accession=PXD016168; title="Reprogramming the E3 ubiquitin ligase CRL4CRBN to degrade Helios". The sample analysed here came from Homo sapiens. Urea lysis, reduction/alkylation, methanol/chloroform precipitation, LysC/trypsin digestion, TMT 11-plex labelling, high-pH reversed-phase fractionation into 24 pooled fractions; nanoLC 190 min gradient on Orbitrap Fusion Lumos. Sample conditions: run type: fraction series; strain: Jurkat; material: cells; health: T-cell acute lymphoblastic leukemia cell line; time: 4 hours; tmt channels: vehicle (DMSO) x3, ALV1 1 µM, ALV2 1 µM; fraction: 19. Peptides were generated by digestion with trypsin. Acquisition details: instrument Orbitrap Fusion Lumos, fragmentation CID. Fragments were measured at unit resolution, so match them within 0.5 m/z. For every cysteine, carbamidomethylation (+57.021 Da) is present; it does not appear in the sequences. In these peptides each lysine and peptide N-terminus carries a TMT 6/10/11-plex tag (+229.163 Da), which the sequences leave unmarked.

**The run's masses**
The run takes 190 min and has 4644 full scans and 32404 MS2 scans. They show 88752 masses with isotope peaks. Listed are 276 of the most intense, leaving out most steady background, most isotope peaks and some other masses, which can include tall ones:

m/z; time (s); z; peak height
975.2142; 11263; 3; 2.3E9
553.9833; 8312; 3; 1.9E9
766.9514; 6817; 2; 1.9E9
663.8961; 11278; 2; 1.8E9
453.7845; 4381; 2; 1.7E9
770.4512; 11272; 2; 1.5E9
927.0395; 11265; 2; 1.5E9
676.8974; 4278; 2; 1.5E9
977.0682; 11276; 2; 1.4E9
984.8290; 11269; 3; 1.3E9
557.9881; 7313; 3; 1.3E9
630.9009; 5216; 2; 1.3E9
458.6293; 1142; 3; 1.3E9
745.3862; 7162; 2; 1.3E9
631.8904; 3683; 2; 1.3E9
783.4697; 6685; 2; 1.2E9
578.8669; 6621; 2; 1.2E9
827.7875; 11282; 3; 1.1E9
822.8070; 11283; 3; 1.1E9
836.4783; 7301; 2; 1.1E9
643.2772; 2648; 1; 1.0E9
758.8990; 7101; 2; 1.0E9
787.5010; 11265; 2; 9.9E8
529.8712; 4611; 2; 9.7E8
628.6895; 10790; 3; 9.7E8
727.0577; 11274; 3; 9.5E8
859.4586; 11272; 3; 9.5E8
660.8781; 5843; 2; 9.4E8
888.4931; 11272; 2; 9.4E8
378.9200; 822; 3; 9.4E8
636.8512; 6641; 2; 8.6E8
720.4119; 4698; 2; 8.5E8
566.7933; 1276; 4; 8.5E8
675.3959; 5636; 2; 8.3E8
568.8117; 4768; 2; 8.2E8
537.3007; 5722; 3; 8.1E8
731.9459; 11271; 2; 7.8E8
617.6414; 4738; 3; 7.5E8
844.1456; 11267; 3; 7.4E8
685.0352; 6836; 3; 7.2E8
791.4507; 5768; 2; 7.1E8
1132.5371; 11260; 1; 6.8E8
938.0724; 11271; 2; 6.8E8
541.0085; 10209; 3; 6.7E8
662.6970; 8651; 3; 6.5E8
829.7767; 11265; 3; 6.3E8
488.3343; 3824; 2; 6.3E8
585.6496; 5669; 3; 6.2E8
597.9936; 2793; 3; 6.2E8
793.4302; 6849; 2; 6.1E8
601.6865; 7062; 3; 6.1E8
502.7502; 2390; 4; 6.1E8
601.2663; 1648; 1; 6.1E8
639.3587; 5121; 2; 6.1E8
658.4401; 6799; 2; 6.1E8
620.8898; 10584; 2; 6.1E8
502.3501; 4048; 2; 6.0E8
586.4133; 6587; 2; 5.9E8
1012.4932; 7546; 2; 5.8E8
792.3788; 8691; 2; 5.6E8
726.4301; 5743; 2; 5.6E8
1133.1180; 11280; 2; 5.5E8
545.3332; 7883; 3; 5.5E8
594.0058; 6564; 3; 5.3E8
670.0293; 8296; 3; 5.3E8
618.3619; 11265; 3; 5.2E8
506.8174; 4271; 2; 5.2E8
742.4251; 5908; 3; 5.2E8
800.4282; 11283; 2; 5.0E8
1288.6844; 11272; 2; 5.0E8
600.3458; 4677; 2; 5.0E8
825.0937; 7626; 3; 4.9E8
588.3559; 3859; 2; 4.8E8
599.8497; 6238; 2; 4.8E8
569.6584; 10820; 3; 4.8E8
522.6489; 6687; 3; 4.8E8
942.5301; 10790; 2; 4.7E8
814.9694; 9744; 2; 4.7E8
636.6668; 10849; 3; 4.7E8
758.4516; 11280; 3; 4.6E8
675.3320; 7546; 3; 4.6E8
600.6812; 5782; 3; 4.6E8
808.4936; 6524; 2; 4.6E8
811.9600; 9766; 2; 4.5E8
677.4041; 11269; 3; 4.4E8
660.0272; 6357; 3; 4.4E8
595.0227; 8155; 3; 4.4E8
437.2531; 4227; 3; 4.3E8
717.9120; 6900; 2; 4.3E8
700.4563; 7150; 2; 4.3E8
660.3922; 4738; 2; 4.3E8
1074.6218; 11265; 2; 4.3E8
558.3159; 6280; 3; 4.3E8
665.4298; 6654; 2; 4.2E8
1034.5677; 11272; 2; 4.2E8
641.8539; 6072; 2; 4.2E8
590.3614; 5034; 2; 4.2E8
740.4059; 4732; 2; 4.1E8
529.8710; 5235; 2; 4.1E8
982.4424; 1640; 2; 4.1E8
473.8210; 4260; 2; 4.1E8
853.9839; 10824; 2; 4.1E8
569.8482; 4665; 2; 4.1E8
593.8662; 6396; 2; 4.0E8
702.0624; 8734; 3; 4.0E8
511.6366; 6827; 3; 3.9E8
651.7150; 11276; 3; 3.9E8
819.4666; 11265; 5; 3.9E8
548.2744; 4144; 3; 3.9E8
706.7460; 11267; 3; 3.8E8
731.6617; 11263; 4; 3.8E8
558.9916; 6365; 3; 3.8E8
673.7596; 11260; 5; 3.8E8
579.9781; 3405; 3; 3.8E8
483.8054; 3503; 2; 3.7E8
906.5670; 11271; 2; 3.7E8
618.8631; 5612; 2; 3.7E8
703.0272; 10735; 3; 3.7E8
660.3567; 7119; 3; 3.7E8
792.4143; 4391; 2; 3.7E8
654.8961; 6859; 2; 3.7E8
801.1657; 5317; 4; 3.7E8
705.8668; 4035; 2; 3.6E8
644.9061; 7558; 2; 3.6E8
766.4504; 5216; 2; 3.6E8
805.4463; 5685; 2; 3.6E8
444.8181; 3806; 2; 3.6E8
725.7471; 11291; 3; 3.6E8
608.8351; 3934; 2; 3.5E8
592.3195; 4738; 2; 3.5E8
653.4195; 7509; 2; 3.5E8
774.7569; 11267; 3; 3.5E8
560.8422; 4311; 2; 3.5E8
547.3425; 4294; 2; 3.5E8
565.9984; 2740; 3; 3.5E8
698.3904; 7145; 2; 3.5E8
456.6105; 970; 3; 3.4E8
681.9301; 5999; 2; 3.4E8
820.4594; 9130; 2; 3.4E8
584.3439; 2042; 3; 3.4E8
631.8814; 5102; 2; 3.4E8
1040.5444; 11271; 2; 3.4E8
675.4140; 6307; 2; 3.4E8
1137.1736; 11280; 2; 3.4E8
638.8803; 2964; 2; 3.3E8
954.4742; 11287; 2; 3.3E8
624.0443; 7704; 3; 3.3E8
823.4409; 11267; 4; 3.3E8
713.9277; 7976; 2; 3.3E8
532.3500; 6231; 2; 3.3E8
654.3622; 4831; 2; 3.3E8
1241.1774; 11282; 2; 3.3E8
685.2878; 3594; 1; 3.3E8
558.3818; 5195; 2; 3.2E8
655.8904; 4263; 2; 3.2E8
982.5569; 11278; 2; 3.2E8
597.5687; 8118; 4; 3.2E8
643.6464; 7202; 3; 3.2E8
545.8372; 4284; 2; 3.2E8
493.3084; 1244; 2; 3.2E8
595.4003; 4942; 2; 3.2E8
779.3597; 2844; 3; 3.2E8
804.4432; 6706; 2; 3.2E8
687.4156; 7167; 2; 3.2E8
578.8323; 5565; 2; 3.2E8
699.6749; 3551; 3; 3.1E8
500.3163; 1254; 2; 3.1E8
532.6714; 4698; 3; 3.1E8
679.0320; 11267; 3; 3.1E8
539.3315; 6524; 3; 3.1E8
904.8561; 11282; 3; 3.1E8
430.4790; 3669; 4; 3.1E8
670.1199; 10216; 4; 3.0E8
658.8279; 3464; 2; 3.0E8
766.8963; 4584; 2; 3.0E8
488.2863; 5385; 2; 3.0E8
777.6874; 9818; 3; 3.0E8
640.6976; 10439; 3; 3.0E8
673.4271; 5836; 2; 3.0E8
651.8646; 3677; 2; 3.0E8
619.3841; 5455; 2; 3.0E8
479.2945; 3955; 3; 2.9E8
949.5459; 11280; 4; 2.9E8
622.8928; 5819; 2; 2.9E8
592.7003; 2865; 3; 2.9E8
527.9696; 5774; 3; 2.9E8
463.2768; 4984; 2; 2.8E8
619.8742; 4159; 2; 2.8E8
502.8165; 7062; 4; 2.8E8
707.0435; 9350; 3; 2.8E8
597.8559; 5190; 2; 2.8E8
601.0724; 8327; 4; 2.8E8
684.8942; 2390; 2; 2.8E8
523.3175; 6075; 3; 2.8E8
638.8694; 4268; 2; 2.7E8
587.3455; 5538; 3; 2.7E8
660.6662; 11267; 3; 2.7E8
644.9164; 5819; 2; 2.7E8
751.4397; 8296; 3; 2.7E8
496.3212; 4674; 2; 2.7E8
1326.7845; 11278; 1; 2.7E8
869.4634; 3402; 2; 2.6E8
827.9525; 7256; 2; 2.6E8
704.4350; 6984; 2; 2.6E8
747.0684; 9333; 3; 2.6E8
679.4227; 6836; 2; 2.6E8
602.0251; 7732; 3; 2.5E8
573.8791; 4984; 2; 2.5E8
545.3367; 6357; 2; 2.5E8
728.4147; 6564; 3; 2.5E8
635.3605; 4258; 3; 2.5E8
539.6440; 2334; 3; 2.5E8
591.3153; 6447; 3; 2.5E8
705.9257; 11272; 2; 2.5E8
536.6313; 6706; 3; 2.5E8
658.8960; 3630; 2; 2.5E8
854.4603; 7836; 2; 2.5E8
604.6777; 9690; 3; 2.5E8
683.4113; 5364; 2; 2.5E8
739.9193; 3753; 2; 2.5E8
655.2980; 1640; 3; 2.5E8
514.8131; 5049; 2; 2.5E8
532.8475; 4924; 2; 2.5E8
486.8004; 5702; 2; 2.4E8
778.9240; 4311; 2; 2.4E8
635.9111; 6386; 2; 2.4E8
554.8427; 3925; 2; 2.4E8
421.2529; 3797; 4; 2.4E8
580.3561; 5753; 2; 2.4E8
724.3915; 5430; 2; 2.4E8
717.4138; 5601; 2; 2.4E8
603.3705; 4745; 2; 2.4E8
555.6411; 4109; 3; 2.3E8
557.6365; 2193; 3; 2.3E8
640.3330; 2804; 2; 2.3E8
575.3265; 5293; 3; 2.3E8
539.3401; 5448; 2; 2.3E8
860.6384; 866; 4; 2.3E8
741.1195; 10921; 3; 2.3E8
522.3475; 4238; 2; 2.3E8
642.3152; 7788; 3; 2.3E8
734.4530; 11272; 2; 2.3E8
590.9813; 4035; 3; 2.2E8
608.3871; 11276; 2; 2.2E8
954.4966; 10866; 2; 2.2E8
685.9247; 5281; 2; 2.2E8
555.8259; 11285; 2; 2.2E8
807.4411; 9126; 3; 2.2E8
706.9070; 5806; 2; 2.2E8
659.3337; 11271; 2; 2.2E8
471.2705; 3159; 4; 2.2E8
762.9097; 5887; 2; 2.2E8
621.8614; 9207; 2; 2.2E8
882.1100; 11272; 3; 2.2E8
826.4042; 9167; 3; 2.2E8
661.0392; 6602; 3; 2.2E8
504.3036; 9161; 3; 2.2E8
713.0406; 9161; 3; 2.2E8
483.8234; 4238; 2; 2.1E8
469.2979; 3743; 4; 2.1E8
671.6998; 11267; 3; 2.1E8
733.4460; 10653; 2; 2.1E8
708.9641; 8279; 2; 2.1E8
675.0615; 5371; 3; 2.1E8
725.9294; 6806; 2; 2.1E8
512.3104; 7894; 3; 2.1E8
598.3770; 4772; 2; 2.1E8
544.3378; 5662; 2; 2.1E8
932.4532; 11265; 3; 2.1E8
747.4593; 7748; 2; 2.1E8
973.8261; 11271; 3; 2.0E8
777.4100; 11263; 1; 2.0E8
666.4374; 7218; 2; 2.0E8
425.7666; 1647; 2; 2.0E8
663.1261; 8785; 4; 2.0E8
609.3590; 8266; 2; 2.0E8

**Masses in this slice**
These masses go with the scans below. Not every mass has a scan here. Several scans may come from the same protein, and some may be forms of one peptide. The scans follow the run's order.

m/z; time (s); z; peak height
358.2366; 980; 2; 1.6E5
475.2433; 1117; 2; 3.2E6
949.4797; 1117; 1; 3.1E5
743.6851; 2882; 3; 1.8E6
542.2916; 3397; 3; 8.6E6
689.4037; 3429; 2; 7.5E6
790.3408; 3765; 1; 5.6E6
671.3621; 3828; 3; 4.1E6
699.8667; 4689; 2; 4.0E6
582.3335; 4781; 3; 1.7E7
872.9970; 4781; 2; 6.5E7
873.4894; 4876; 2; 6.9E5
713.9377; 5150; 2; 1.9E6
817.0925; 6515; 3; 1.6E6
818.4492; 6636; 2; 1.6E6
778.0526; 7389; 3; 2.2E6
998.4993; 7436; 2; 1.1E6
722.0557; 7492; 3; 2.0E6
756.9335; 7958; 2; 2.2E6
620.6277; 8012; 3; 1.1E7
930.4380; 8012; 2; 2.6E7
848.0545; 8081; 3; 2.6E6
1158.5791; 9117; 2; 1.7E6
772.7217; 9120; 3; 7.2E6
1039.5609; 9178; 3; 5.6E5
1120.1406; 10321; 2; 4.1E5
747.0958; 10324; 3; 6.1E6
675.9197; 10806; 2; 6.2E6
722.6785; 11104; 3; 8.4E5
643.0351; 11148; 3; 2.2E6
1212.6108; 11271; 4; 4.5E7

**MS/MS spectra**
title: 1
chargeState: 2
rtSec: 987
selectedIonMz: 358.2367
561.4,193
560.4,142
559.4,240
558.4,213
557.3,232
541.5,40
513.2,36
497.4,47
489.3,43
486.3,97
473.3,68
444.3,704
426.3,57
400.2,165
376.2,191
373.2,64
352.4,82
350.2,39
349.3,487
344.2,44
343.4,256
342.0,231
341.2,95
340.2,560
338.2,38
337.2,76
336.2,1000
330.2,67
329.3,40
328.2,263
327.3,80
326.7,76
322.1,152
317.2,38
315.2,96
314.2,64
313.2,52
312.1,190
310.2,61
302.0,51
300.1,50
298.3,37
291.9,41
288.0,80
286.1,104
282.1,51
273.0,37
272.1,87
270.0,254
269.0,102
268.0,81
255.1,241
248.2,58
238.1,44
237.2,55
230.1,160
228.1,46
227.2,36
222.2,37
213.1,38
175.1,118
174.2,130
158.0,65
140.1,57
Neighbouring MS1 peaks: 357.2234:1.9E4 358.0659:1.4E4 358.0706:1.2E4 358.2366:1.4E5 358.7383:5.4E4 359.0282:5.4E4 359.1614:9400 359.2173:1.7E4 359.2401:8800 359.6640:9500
Interpreted peaks: no assignments
Leading candidate: none found

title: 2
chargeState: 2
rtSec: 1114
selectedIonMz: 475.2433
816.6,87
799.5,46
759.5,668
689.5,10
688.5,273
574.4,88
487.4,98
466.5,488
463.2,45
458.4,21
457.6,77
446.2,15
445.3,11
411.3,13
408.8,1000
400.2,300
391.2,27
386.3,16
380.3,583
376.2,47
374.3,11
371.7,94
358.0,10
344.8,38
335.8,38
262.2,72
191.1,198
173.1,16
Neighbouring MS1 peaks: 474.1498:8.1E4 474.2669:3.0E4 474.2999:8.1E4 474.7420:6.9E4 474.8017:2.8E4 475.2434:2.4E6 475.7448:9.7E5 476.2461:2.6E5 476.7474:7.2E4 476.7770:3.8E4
Interpreted peaks:
mz,ion
191.1,y2
262.2,y3
376.2,y4
463.2,y5
374.3,b2
487.4,b3
574.4,b4
688.5,b5
759.5,b6
816.6,b7
173.1,y2-H2O
445.3,y5-H2O
446.2,y5-NH3
799.5,b7-NH3
466.5,precursor-H2O++
689.5,b5 iso1
Leading candidate: GSLSNAGD (prob. 99%)

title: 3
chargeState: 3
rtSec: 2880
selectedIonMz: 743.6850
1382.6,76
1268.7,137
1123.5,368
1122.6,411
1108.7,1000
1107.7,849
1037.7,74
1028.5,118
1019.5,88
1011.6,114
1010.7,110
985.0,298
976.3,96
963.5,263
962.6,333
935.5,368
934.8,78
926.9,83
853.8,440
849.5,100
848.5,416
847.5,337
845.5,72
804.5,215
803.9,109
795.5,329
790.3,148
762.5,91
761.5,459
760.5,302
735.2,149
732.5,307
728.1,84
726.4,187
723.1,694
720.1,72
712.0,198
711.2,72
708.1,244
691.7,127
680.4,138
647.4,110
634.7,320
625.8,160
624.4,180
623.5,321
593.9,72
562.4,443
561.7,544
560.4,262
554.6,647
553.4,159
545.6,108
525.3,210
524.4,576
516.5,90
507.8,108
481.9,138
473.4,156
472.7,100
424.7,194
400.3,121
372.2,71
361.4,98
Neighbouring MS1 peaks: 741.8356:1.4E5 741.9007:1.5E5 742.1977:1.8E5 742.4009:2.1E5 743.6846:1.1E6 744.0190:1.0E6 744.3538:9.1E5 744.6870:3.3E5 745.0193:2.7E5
Interpreted peaks:
mz,ion
361.4,y3
524.4,y4
623.5,y5
760.5,y6
847.5,y7
1010.7,y8
1107.7,y9
554.6,y9++
634.7,y10++
400.3,b2
560.4,b3
647.4,b4
761.5,b5
848.5,b6
962.6,b7
1122.6,b8
561.7,b8++
1382.6,b10
803.9,b12++
853.8,b13++
934.8,b14++
985.0,b15++
525.3,y4 iso1
762.5,b5 iso1
849.5,b6 iso1
1123.5,b8 iso1
Leading candidate: GICSNSNCPYSHVYVSR (prob. 99%)

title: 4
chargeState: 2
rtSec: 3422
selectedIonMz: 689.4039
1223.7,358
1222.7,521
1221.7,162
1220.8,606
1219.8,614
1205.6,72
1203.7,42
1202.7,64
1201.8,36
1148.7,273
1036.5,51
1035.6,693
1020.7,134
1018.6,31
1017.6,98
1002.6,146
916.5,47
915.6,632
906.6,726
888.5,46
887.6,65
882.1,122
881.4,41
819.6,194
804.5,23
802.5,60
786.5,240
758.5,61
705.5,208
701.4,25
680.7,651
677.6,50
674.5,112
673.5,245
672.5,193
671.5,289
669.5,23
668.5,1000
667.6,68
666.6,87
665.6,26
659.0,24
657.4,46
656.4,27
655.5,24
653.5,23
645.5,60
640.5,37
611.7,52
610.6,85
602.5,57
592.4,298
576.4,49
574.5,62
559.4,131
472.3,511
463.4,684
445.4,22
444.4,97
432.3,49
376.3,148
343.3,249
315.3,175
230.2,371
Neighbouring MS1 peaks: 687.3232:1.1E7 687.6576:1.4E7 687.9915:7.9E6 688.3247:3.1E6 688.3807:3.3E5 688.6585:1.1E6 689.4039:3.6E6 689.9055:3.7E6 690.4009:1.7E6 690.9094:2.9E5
Interpreted peaks:
mz,ion
376.3,y1
463.4,y2
592.4,y3
705.5,y4
819.6,y5
906.6,y6
1035.6,y7
343.3,b1
472.3,b2
559.4,b3
673.5,b4
786.5,b5
915.6,b6
1002.6,b7
574.5,y3-H2O
802.5,y5-NH3
1017.6,y7-H2O
655.5,b4-H2O
656.4,b4-NH3
315.3,a1
444.4,a2
645.5,a4
758.5,a5
887.6,a6
680.7,precursor-H2O++
674.5,b4 iso1
916.5,b6 iso1
1036.5,y7 iso1
Leading candidate: IESNLESK (prob. 99%)

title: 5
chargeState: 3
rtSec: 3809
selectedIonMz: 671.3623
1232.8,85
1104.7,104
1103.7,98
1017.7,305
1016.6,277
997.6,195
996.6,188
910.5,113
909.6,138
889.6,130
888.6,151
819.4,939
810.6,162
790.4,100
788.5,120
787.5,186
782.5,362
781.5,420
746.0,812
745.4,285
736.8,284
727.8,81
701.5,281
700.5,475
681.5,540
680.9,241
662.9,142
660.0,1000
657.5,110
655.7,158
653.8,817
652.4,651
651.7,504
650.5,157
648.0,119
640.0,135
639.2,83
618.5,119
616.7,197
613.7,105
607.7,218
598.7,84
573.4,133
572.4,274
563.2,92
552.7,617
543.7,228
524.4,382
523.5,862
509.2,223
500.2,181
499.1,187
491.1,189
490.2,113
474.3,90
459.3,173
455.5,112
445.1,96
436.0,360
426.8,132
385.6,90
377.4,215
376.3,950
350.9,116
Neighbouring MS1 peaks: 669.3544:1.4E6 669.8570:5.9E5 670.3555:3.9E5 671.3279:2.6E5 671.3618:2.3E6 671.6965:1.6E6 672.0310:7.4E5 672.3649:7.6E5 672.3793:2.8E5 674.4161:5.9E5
Interpreted peaks:
mz,ion
376.3,y1
523.5,y2
652.4,y3
781.5,y4
909.6,y5
455.5,y5++
996.6,y6
563.2,y7++
613.7,y8++
459.3,b3
572.4,b4
700.5,b5
787.5,b6
888.6,b7
445.1,b7++
1016.6,b8
509.2,b8++
1103.7,b9
552.7,b9++
616.7,b10++
680.9,b11++
745.4,b12++
436.0,b7-H2O++
377.4,y1 iso1
524.4,y2 iso1
573.4,b4 iso1
701.5,b5 iso1
788.5,b6 iso1
Leading candidate: SAALQSTQSQEEFK (prob. 99%)

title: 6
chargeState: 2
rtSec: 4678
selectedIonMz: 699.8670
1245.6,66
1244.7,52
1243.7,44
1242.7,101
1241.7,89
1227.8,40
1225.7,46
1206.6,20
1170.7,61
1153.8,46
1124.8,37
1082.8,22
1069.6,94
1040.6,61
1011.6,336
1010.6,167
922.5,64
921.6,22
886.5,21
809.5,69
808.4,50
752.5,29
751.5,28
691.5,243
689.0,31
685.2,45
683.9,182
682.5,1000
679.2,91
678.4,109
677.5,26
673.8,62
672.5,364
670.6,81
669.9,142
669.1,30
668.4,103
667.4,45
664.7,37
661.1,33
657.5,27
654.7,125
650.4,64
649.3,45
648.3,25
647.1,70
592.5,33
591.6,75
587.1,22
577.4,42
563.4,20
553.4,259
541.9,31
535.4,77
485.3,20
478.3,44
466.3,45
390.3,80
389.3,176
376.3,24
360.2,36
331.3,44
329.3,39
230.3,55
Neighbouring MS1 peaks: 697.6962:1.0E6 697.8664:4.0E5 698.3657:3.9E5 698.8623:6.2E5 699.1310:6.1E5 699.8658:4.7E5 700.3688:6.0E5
Interpreted peaks:
mz,ion
389.3,y3
921.6,y8
331.3,b1
478.3,b2
751.5,b4
1010.6,b7
1206.6,b9-H2O
563.4,a3
Leading candidate: TFICGSDLTR (prob. 90%)

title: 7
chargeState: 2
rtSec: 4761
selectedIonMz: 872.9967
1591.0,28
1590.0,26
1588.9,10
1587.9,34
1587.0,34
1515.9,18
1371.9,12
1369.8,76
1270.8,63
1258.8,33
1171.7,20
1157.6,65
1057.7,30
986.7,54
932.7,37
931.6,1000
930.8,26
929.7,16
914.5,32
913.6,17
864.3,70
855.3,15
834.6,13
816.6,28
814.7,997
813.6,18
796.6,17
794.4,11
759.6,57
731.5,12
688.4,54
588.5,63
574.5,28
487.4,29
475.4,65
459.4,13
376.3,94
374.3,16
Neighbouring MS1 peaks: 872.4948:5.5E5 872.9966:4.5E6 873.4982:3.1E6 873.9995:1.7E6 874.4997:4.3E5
Relative to scan 2, the neutral mass is about 795.51 Da heavier. The peaks in common include scan 2's b3, b4, b5, b6 and b7. Moved by the same mass: that scan's y2 to 986.7 (y7 here), y3 to 1057.7 (y8 here), y5 to 1258.8 (y10 here).
Interpreted peaks:
mz,ion
376.3,y1
475.4,y2
588.5,y3
814.7,y5
986.7,y7
1057.7,y8
1258.8,y10
487.4,b3
574.5,b4
688.4,b5
759.6,b6
816.6,b7
931.6,b8
1157.6,b10
1270.8,b11
1369.8,b12
796.6,y5-H2O
913.6,b8-H2O
914.5,b8-NH3
932.7,b8 iso1
Leading candidate: GSLSNAGDPEIVK (prob. 99%)

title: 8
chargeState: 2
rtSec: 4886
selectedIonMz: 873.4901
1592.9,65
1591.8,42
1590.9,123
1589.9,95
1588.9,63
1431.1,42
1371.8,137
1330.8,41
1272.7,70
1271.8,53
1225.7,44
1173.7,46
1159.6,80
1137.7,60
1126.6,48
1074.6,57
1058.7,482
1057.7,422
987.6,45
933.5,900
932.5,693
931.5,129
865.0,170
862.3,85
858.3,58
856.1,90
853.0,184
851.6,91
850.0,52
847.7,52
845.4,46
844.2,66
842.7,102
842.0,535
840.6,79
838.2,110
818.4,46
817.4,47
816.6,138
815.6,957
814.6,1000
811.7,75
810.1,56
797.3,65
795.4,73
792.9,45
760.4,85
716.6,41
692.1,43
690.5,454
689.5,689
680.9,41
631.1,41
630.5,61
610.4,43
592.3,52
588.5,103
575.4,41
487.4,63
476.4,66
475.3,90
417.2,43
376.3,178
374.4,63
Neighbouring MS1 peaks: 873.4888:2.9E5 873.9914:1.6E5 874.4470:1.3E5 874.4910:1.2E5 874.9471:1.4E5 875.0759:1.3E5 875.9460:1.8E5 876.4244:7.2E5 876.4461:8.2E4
Relative to scan 7, this peptide measures about 0.99 Da heavier. Recurring here: that scan's b3, y1, y2, y3, y5 and y8.
Interpreted peaks:
mz,ion
376.3,y1
475.3,y2
588.5,y3
814.6,y5
1057.7,y8
630.5,y10++
374.4,b2
487.4,b3
689.5,b5
760.4,b6
932.5,b8
1271.8,b11
Leading candidate: GSLSN[+0.9840]AGDPEIVK (prob. 95%)

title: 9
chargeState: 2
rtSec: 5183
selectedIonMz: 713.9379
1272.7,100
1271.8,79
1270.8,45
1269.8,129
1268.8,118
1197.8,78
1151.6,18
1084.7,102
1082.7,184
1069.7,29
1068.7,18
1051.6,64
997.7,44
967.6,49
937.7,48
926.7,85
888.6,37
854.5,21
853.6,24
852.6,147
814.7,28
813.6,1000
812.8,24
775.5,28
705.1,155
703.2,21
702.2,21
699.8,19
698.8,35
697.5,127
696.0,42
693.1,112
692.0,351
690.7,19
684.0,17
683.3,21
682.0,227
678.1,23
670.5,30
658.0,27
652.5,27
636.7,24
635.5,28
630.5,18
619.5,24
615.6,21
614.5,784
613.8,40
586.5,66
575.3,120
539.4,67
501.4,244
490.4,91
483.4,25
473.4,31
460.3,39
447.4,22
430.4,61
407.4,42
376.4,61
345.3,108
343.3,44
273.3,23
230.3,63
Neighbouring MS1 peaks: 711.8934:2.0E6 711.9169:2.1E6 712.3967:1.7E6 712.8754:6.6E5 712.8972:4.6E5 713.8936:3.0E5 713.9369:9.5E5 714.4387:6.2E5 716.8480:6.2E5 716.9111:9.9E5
Interpreted peaks:
mz,ion
376.4,y1
490.4,y3
619.5,y4
813.6,y6
407.4,y6++
926.7,y7
997.7,y8
1084.7,y9
343.3,b1
430.4,b2
501.4,b3
614.5,b4
937.7,b7
1051.6,b9
483.4,b3-H2O
586.5,a4
705.1,precursor-H2O++
615.6,b4 iso1
814.7,y6 iso1
Leading candidate: LSALPPEGGK (prob. 99%)

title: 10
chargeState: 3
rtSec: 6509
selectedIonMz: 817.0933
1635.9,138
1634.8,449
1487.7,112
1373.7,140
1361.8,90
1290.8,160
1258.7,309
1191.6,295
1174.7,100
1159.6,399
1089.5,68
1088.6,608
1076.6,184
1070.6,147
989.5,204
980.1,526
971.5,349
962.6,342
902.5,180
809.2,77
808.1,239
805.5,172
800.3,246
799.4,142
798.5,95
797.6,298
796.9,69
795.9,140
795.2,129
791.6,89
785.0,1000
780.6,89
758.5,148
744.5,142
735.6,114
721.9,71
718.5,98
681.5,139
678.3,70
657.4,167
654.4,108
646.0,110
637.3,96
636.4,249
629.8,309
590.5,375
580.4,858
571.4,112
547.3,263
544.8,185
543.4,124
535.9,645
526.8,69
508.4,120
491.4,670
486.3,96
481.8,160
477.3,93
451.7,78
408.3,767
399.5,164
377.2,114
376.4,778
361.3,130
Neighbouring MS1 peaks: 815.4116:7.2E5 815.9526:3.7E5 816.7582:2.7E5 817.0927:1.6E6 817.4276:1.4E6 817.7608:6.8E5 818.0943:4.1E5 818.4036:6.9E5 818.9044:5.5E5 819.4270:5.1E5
Interpreted peaks:
mz,ion
376.4,y1
491.4,y2
590.5,y3
718.5,y4
962.6,y6
481.8,y6++
1076.6,y7
1191.6,y8
1290.8,y9
646.0,y9++
1361.8,y10
681.5,y10++
543.4,b3
657.4,b4
758.5,b5
902.5,b7
451.7,b7++
989.5,b8
1088.6,b9
544.8,b9++
1159.6,b10
580.4,b10++
1258.7,b11
629.8,b11++
1373.7,b12
1487.7,b13
744.5,b13++
980.1,b17++
797.6,y5-H2O
1174.7,y8-NH3
721.9,y11-H2O++
1070.6,b9-H2O
535.9,b9-H2O++
571.4,b10-H2O++
678.3,b12-H2O++
735.6,b13-H2O++
408.3,y5++ or b6++
1634.8,b14 or y13
377.2,y1 iso1
1089.5,b9 iso1
Leading candidate: SPENTGSSVAVDNFPQVDK (prob. 99%)

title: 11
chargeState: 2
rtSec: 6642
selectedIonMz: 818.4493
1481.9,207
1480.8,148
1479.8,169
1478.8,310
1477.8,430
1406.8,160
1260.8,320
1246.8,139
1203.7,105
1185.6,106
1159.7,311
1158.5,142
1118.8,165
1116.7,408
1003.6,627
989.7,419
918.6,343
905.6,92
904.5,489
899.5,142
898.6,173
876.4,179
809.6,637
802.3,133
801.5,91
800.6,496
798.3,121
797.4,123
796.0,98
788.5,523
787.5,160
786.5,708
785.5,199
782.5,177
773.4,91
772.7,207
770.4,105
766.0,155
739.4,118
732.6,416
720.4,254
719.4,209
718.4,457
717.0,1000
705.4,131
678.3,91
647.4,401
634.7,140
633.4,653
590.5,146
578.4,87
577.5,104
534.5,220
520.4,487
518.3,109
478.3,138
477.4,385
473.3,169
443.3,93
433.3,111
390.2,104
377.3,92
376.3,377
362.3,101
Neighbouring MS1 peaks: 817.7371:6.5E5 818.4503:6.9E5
Interpreted peaks:
mz,ion
376.3,y1
433.3,y2
520.4,y3
633.4,y4
732.6,y5
918.6,y6
989.7,y7
1118.8,y8
1246.8,y9
390.2,b1
518.3,b2
647.4,b3
718.4,b4
904.5,b5
1003.6,b6
1116.7,b7
1203.7,b8
1260.8,b9
1185.6,b8-H2O
362.3,a1
809.6,precursor-H2O++
377.3,y1 iso1
719.4,b4 iso1
905.6,b5 iso1
Leading candidate: CQEAWVLSGK (prob. 99%)

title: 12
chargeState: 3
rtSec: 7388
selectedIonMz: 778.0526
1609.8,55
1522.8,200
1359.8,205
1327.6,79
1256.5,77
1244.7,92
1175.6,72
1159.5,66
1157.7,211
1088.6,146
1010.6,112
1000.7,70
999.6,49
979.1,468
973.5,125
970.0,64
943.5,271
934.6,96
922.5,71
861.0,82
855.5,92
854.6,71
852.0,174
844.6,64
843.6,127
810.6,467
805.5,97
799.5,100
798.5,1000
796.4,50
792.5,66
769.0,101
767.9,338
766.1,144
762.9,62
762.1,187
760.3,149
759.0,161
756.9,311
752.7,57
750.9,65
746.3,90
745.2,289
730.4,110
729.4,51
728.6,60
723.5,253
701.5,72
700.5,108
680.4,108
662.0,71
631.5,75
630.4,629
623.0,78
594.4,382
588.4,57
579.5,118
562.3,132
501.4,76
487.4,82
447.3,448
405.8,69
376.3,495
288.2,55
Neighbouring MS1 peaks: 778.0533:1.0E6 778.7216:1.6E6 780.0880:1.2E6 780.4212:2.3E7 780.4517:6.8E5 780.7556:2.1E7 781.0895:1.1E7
Interpreted peaks:
mz,ion
376.3,y1
447.3,y2
594.4,y3
723.5,y4
810.6,y5
405.8,y5++
973.5,y6
487.4,y6++
1088.6,y7
1175.6,y8
588.4,y8++
662.0,y9++
767.9,y11++
852.0,y13++
501.4,b3
630.4,b4
798.5,b6
1010.6,b8
1157.7,b9
1244.7,b10
623.0,b10++
1359.8,b11
680.4,b11++
1522.8,b12
762.1,b12++
1609.8,b13
805.5,b13++
979.1,b16++
792.5,y5-H2O
759.0,y11-H2O++
796.4,b13-H2O++
861.0,b14-H2O++
934.6,b15-H2O++
970.0,b16-H2O++
579.5,b9++ or y8-H2O++
631.5,b4 iso1
799.5,b6 iso1
Leading candidate: LSAEPAPDFSDYSEM[+15.9949]AK (prob. 99%)

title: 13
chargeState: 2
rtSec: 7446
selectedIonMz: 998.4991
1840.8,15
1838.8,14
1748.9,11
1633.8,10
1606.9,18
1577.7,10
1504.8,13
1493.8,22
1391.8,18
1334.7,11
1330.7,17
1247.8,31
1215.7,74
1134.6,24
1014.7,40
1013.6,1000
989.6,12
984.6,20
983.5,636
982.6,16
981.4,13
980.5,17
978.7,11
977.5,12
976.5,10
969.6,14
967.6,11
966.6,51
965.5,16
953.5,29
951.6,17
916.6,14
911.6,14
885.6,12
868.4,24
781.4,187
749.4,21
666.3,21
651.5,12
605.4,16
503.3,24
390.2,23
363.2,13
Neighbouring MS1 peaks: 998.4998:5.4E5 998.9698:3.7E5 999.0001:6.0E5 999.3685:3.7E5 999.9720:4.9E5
Interpreted peaks:
mz,ion
363.2,y3
605.4,y5
1013.6,y9
1215.7,y11
1493.8,y13
390.2,b1
503.3,b2
781.4,b4
868.4,b5
983.5,b6
1391.8,b10
1504.8,b11
965.5,b6-H2O
984.6,b6 iso1
1014.7,y9 iso1
Leading candidate: CLYDSDPPTLLETSR (prob. 99%)

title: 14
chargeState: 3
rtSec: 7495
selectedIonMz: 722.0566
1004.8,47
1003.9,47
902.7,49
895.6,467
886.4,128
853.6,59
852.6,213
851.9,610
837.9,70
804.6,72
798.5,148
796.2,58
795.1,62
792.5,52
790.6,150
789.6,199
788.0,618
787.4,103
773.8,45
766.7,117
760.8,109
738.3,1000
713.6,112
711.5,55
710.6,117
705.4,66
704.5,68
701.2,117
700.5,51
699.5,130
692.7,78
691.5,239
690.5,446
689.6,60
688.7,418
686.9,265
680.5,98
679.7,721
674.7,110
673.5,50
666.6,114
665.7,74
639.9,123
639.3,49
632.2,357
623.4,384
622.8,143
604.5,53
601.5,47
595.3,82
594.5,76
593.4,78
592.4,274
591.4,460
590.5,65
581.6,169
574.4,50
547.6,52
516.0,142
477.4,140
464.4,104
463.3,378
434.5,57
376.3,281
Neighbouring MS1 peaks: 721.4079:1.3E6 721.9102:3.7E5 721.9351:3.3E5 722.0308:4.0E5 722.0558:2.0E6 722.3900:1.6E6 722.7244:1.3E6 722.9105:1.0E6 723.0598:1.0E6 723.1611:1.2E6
Interpreted peaks:
mz,ion
376.3,y1
463.3,y2
591.4,y3
690.5,y4
789.6,y5
902.7,y6
516.0,b6++
581.6,b7++
632.2,b8++
688.7,b9++
738.3,b10++
787.4,b11++
851.9,b12++
574.4,y3-NH3
673.5,y4-NH3
464.4,y2 iso1
691.5,y4 iso1
Leading candidate: YYSSHYMTLVVQSK (prob. 99%)

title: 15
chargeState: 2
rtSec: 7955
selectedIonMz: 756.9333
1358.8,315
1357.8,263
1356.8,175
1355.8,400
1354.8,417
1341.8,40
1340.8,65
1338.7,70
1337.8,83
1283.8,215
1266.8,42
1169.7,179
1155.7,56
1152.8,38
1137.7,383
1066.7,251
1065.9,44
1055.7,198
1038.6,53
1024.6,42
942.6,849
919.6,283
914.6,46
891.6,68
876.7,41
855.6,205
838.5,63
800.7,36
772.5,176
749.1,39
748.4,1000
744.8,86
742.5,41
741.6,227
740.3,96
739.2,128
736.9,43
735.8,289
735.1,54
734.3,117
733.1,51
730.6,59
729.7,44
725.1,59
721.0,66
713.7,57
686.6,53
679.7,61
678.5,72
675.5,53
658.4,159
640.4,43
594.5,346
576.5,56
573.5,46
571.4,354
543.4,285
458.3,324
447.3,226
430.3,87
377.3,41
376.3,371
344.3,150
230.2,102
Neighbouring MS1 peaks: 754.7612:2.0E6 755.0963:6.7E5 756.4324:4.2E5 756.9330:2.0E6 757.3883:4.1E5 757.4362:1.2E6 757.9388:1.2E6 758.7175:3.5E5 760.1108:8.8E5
Interpreted peaks:
mz,ion
376.3,y1
447.3,y2
594.5,y3
741.6,y4
855.6,y5
942.6,y6
1055.7,y7
1169.7,y8
344.3,b1
458.3,b2
571.4,b3
658.4,b4
772.5,b5
919.6,b6
1066.7,b7
1137.7,b8
838.5,y5-NH3
1152.8,y8-NH3
640.4,b4-H2O
430.3,a2
543.4,a3
891.6,a6
748.4,precursor-H2O++
377.3,y1 iso1
742.5,y4 iso1
Leading candidate: NNISNFFAK (prob. 99%)

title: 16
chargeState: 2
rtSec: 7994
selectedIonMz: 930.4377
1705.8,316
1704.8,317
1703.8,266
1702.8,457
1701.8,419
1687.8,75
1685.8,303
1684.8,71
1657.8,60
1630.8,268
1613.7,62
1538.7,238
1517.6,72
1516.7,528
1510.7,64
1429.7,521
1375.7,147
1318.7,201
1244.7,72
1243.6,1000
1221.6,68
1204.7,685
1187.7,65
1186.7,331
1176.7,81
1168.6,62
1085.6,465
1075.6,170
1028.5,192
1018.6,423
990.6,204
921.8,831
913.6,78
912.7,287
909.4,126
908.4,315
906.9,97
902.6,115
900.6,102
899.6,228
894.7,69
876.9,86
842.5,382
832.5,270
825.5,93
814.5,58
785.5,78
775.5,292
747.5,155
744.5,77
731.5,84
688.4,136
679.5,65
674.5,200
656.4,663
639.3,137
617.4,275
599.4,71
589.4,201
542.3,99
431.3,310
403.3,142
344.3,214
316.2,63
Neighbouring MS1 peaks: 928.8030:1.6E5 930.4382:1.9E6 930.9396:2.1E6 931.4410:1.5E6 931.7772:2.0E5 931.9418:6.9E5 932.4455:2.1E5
Interpreted peaks:
mz,ion
542.3,y4
656.4,y5
785.5,y6
842.5,y7
1028.5,y8
1085.6,y9
1186.7,y10
1243.6,y11
1429.7,y12
1516.7,y13
344.3,b1
431.3,b2
617.4,b3
674.5,b4
775.5,b5
832.5,b6
1018.6,b7
1075.6,b8
1204.7,b9
1318.7,b10
1375.7,b11
1538.7,b12
1685.8,b13
639.3,y5-NH3
1168.6,y10-H2O
599.4,b3-H2O
814.5,b6-H2O
316.2,a1
403.3,a2
589.4,a3
747.5,a5
990.6,a7
1510.7,a12
1657.8,a13
921.8,precursor-H2O++
1244.7,y11 iso1
1517.6,y13 iso1
Leading candidate: NSWGTGWGENGYFR (prob. 99%)

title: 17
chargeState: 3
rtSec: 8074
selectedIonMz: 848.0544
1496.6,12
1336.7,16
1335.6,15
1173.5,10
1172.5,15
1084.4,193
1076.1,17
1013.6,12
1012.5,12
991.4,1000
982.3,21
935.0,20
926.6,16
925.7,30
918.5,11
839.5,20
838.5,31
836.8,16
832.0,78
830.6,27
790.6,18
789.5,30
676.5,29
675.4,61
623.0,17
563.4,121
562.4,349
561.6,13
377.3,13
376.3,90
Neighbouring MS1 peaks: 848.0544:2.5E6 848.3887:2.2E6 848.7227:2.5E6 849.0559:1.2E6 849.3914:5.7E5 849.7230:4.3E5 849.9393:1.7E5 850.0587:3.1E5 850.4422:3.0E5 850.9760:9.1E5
Interpreted peaks:
mz,ion
376.3,y1
562.4,y2
789.5,y4
918.5,y5
838.5,b5
1012.5,b7
1172.5,b8
1335.6,b9
991.4,b14++
1084.4,b15++
377.3,y1 iso1
563.4,y2 iso1
790.6,y4 iso1
839.5,b5 iso1
1173.5,b8 iso1
Leading candidate: DACVYSSCYCEENIWK (prob. 99%)

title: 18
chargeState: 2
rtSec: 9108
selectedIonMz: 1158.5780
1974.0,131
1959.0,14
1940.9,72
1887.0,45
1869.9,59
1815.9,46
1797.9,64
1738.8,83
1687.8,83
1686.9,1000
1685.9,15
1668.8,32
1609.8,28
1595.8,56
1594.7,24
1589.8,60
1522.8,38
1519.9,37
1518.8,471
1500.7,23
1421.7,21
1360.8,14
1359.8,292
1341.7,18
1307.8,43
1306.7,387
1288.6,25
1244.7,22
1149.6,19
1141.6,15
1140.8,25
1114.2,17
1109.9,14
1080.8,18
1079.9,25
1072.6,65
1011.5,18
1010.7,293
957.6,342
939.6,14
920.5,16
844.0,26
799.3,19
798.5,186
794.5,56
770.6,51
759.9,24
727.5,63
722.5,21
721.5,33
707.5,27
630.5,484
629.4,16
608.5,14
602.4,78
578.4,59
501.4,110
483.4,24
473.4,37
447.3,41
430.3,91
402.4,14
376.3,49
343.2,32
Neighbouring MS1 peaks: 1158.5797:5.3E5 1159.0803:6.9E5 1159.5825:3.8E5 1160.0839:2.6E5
Relative to scan 12, the neutral mass is about 15.99 Da lighter. Shared peaks include that scan's b6, b8, b10, b11, b12, b13, y1 and y2. Shifted by that mass: that scan's y3 to 578.4, y4 to 707.5, y5 to 794.5, y6 to 957.6, y7 to 1072.6.
Interpreted peaks:
mz,ion
376.3,y1
447.3,y2
578.4,y3
707.5,y4
794.5,y5
957.6,y6
1072.6,y7
1306.7,y9
1421.7,y10
1518.8,y11
759.9,y11++
1589.8,y12
1686.9,y13
844.0,y13++
1815.9,y14
1887.0,y15
1974.0,y16
343.2,b1
430.3,b2
501.4,b3
630.5,b4
727.5,b5
798.5,b6
1010.7,b8
1244.7,b10
1359.8,b11
1522.8,b12
1609.8,b13
1738.8,b14
1940.9,b16
1288.6,y9-H2O
1500.7,y11-H2O
1668.8,y13-H2O
1797.9,y14-H2O
483.4,b3-H2O
1341.7,b11-H2O
402.4,a2
473.4,a3
602.4,a4
770.6,a6
1011.5,b8 iso1
1307.8,y9 iso1
1360.8,b11 iso1
1519.9,y11 iso1
1687.8,y13 iso1
Leading candidate: LSAEPAPDFSDYSEMAK (prob. 99%)

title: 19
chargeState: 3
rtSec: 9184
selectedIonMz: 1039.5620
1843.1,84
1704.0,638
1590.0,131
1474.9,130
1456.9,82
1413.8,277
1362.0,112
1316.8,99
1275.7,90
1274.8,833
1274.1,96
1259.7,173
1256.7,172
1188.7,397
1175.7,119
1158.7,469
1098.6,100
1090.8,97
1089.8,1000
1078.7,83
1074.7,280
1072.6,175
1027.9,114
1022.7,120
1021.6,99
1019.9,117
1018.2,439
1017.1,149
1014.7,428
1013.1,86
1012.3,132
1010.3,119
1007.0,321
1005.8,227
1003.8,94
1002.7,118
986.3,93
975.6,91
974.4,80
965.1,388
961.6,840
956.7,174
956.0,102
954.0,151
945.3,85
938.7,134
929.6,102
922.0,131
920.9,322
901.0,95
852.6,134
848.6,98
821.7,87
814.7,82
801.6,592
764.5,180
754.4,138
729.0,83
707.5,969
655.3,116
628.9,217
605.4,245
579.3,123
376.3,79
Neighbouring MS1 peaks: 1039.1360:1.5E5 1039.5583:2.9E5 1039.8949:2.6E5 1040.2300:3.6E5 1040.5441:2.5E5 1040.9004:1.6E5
Interpreted peaks:
mz,ion
376.3,y1
605.4,y3
801.6,y5
1089.8,y7
1188.7,y8
1259.7,y9
1316.8,y10
1413.8,y11
707.5,y11++
764.5,y12++
1843.1,y15
848.6,b7
1074.7,b9
1175.7,b10
1274.8,b11
1474.9,b13
1590.0,b14
1704.0,b15
852.6,b15++
901.0,b16++
929.6,b17++
965.1,b18++
1014.7,b19++
1158.7,b21++
1072.6,y7-NH3
1456.9,b13-H2O
729.0,b13-H2O++
920.9,b17-H2O++
1005.8,b19-H2O++
961.6,y6 or b8
1078.7,y18++ or b20++
1256.7,b23++ or b11-H2O
1090.8,y7 iso1
1275.7,b11 iso1
Leading candidate: TSTTNGGILTVSIDNPGAVQCPVTQK (prob. 99%)

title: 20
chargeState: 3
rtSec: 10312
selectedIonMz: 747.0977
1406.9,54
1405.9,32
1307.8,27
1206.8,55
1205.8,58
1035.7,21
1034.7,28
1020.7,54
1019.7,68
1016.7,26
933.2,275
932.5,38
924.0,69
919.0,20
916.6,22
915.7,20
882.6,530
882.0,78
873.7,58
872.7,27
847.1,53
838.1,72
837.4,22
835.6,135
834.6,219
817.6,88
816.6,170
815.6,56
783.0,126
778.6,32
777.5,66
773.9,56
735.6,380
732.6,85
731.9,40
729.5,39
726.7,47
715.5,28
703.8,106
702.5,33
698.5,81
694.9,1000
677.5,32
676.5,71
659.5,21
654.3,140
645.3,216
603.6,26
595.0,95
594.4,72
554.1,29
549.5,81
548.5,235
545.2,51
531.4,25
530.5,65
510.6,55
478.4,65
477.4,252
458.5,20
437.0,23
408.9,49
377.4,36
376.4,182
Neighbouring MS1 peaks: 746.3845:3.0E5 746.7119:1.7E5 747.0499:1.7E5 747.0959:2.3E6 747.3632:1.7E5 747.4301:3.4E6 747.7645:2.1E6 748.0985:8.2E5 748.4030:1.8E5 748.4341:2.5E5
Interpreted peaks:
mz,ion
376.4,y1
477.4,y2
548.5,y3
676.5,y4
777.5,y5
834.6,y6
1034.7,y8
702.5,b5
815.6,b6
872.7,b7
1019.7,b8
554.1,b9++
1205.8,b10
654.3,b11++
1405.9,b12
703.8,b12++
731.9,b13++
530.5,y3-H2O
659.5,y4-NH3
816.6,y6-H2O
915.7,y7-H2O
916.6,y7-NH3
1016.7,y8-H2O
1406.9,y12-H2O
594.4,b10-H2O++
694.9,b12-H2O++
377.4,y1 iso1
478.4,y2 iso1
549.5,y3 iso1
677.5,y4 iso1
778.6,y5 iso1
835.6,y6 iso1
1020.7,b8 iso1
1035.7,y8 iso1
1206.8,b10 iso1
Leading candidate: NTSGILGFSVTVGTQATK (prob. 99%)

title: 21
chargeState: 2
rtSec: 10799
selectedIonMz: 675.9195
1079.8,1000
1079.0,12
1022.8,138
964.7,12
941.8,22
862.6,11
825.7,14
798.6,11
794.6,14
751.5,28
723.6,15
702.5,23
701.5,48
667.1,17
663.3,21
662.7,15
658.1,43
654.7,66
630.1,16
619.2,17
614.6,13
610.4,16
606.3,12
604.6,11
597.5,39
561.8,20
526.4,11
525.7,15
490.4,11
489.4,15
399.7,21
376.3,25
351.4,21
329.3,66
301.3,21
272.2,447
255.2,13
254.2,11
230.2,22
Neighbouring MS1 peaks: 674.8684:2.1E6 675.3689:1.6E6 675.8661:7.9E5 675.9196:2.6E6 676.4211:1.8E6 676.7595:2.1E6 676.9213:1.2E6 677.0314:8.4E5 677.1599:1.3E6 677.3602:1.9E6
Interpreted peaks:
mz,ion
272.2,y2
1022.8,y10
329.3,b1
794.6,b6
964.7,b8
1079.8,b9
301.3,a1
Leading candidate: VPAILAGLDPR (prob. 99%)

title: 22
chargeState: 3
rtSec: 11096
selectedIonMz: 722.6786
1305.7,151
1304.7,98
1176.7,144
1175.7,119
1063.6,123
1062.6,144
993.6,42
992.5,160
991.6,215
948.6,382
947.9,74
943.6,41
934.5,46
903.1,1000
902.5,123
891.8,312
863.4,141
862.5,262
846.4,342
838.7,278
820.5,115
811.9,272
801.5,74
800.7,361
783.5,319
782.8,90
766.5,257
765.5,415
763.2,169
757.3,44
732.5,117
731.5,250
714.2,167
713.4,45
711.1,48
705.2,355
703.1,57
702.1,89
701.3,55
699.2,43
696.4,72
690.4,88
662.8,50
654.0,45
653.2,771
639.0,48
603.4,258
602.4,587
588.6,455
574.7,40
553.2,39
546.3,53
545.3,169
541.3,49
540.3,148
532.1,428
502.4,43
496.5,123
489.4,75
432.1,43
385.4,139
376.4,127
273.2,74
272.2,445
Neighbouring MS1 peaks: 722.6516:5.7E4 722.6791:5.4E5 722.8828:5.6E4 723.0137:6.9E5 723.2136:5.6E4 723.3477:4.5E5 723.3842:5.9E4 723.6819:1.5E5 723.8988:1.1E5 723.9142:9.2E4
Interpreted peaks:
mz,ion
272.2,y2
385.4,y3
545.3,y4
602.4,y5
731.5,y6
496.5,y8++
701.3,y12++
765.5,b4
1062.6,b7
782.8,b11++
811.9,b12++
891.8,b13++
713.4,y6-H2O
588.6,y10++ or b8++
653.2,b9++ or y11++
862.5,y7 or b5
991.6,y8 or b6
1175.7,y10 or b8
1304.7,y11 or b9
546.3,y4 iso1
603.4,y5 iso1
732.5,y6 iso1
766.5,b4 iso1
1063.6,b7 iso1
Leading candidate: YEGWPEALEMEGCIPR (prob. 99%)

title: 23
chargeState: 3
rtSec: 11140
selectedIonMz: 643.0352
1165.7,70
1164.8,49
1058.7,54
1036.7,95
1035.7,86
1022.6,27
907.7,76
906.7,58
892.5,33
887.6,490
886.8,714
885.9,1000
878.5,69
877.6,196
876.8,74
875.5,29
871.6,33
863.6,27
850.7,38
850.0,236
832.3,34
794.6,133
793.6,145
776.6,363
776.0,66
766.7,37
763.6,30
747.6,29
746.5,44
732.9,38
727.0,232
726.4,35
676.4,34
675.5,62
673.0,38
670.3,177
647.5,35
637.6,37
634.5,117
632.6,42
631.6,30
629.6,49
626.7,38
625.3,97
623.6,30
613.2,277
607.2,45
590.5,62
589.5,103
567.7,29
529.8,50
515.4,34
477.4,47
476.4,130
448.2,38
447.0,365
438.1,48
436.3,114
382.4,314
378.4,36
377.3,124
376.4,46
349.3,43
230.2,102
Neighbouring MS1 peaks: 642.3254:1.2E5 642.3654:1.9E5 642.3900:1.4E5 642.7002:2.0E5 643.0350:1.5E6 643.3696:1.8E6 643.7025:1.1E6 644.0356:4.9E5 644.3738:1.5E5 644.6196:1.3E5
Interpreted peaks:
mz,ion
763.6,y4
382.4,y4++
892.5,y5
670.3,y9++
726.4,y10++
776.0,y11++
377.3,b1
476.4,b2
589.5,b3
793.6,b5
906.7,b6
1035.7,b7
1164.8,b8
515.4,y2-NH3
746.5,y4-NH3
875.5,y5-NH3
349.3,a1
447.0,y5++ or y9+++
378.4,b1 iso1
477.4,b2 iso1
Leading candidate: FVIGFIEEACKR (prob. 99%)

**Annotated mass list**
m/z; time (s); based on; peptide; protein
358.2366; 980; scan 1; unknown; -
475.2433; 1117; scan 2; GSLSNAGD; NRDC
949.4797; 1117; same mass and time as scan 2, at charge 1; GSLSNAGD; NRDC
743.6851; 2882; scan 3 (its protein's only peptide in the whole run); GICSNSNCPYSHVYVSR; ZC3H3 (rests on one peptide)
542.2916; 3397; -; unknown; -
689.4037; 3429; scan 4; IESNLESK; RTN4
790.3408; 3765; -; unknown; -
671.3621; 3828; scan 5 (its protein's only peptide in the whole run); SAALQSTQSQEEFK; AIDA (rests on one peptide)
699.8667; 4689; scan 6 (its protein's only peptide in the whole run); TFICGSDLTR; ZNF566 (rests on one peptide)
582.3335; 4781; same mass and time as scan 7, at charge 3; GSLSNAGDPEIVK; NRDC
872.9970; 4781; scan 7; GSLSNAGDPEIVK; NRDC
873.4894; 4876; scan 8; GSLSN[+0.9840]AGDPEIVK; NRDC
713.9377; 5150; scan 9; LSALPPEGGK; RTN4
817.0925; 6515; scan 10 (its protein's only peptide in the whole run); SPENTGSSVAVDNFPQVDK; CCDC186 (rests on one peptide)
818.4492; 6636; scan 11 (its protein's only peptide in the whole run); CQEAWVLSGK; RANGRF (rests on one peptide)
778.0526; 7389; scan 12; LSAEPAPDFSDYSEM[+15.9949]AK; RTN4
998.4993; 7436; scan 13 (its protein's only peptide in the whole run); CLYDSDPPTLLETSR; SAAL1 (rests on one peptide)
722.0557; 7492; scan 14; YYSSHYMTLVVQSK; NRDC
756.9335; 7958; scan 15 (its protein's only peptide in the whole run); NNISNFFAK; SENP6 (rests on one peptide)
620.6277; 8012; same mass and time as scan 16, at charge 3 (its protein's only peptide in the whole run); NSWGTGWGENGYFR; CTSC (rests on one peptide)
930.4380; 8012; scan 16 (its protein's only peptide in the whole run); NSWGTGWGENGYFR; CTSC (rests on one peptide)
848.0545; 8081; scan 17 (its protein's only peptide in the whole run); DACVYSSCYCEENIWK; NTAQ1 (rests on one peptide)
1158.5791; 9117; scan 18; LSAEPAPDFSDYSEMAK; RTN4
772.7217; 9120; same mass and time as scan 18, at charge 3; LSAEPAPDFSDYSEMAK; RTN4
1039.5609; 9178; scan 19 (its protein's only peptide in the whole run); TSTTNGGILTVSIDNPGAVQCPVTQK; FYTTD1 (rests on one peptide)
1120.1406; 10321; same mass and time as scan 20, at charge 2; NTSGILGFSVTVGTQATK; NRDC
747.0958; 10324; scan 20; NTSGILGFSVTVGTQATK; NRDC
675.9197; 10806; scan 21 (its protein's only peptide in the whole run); VPAILAGLDPR; CEP120 (rests on one peptide)
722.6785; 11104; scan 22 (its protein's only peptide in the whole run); YEGWPEALEMEGCIPR; FAM3A (rests on one peptide)
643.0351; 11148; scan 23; FVIGFIEEACKR; SYMPK
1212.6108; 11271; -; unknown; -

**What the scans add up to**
- Scans 2, 7, 8, 14 and 20: 4 peptides of Nardilysin (NRDC, O43847). These scans cover residues 93-105, 373-386 and 968-985 of its 1151 residues.
- Scans 4, 9, 12 and 18: 3 peptides of Reticulon-4 (RTN4, Q9NQC3). These scans cover residues 412-419, 707-723 and 788-797 of its 1192 residues.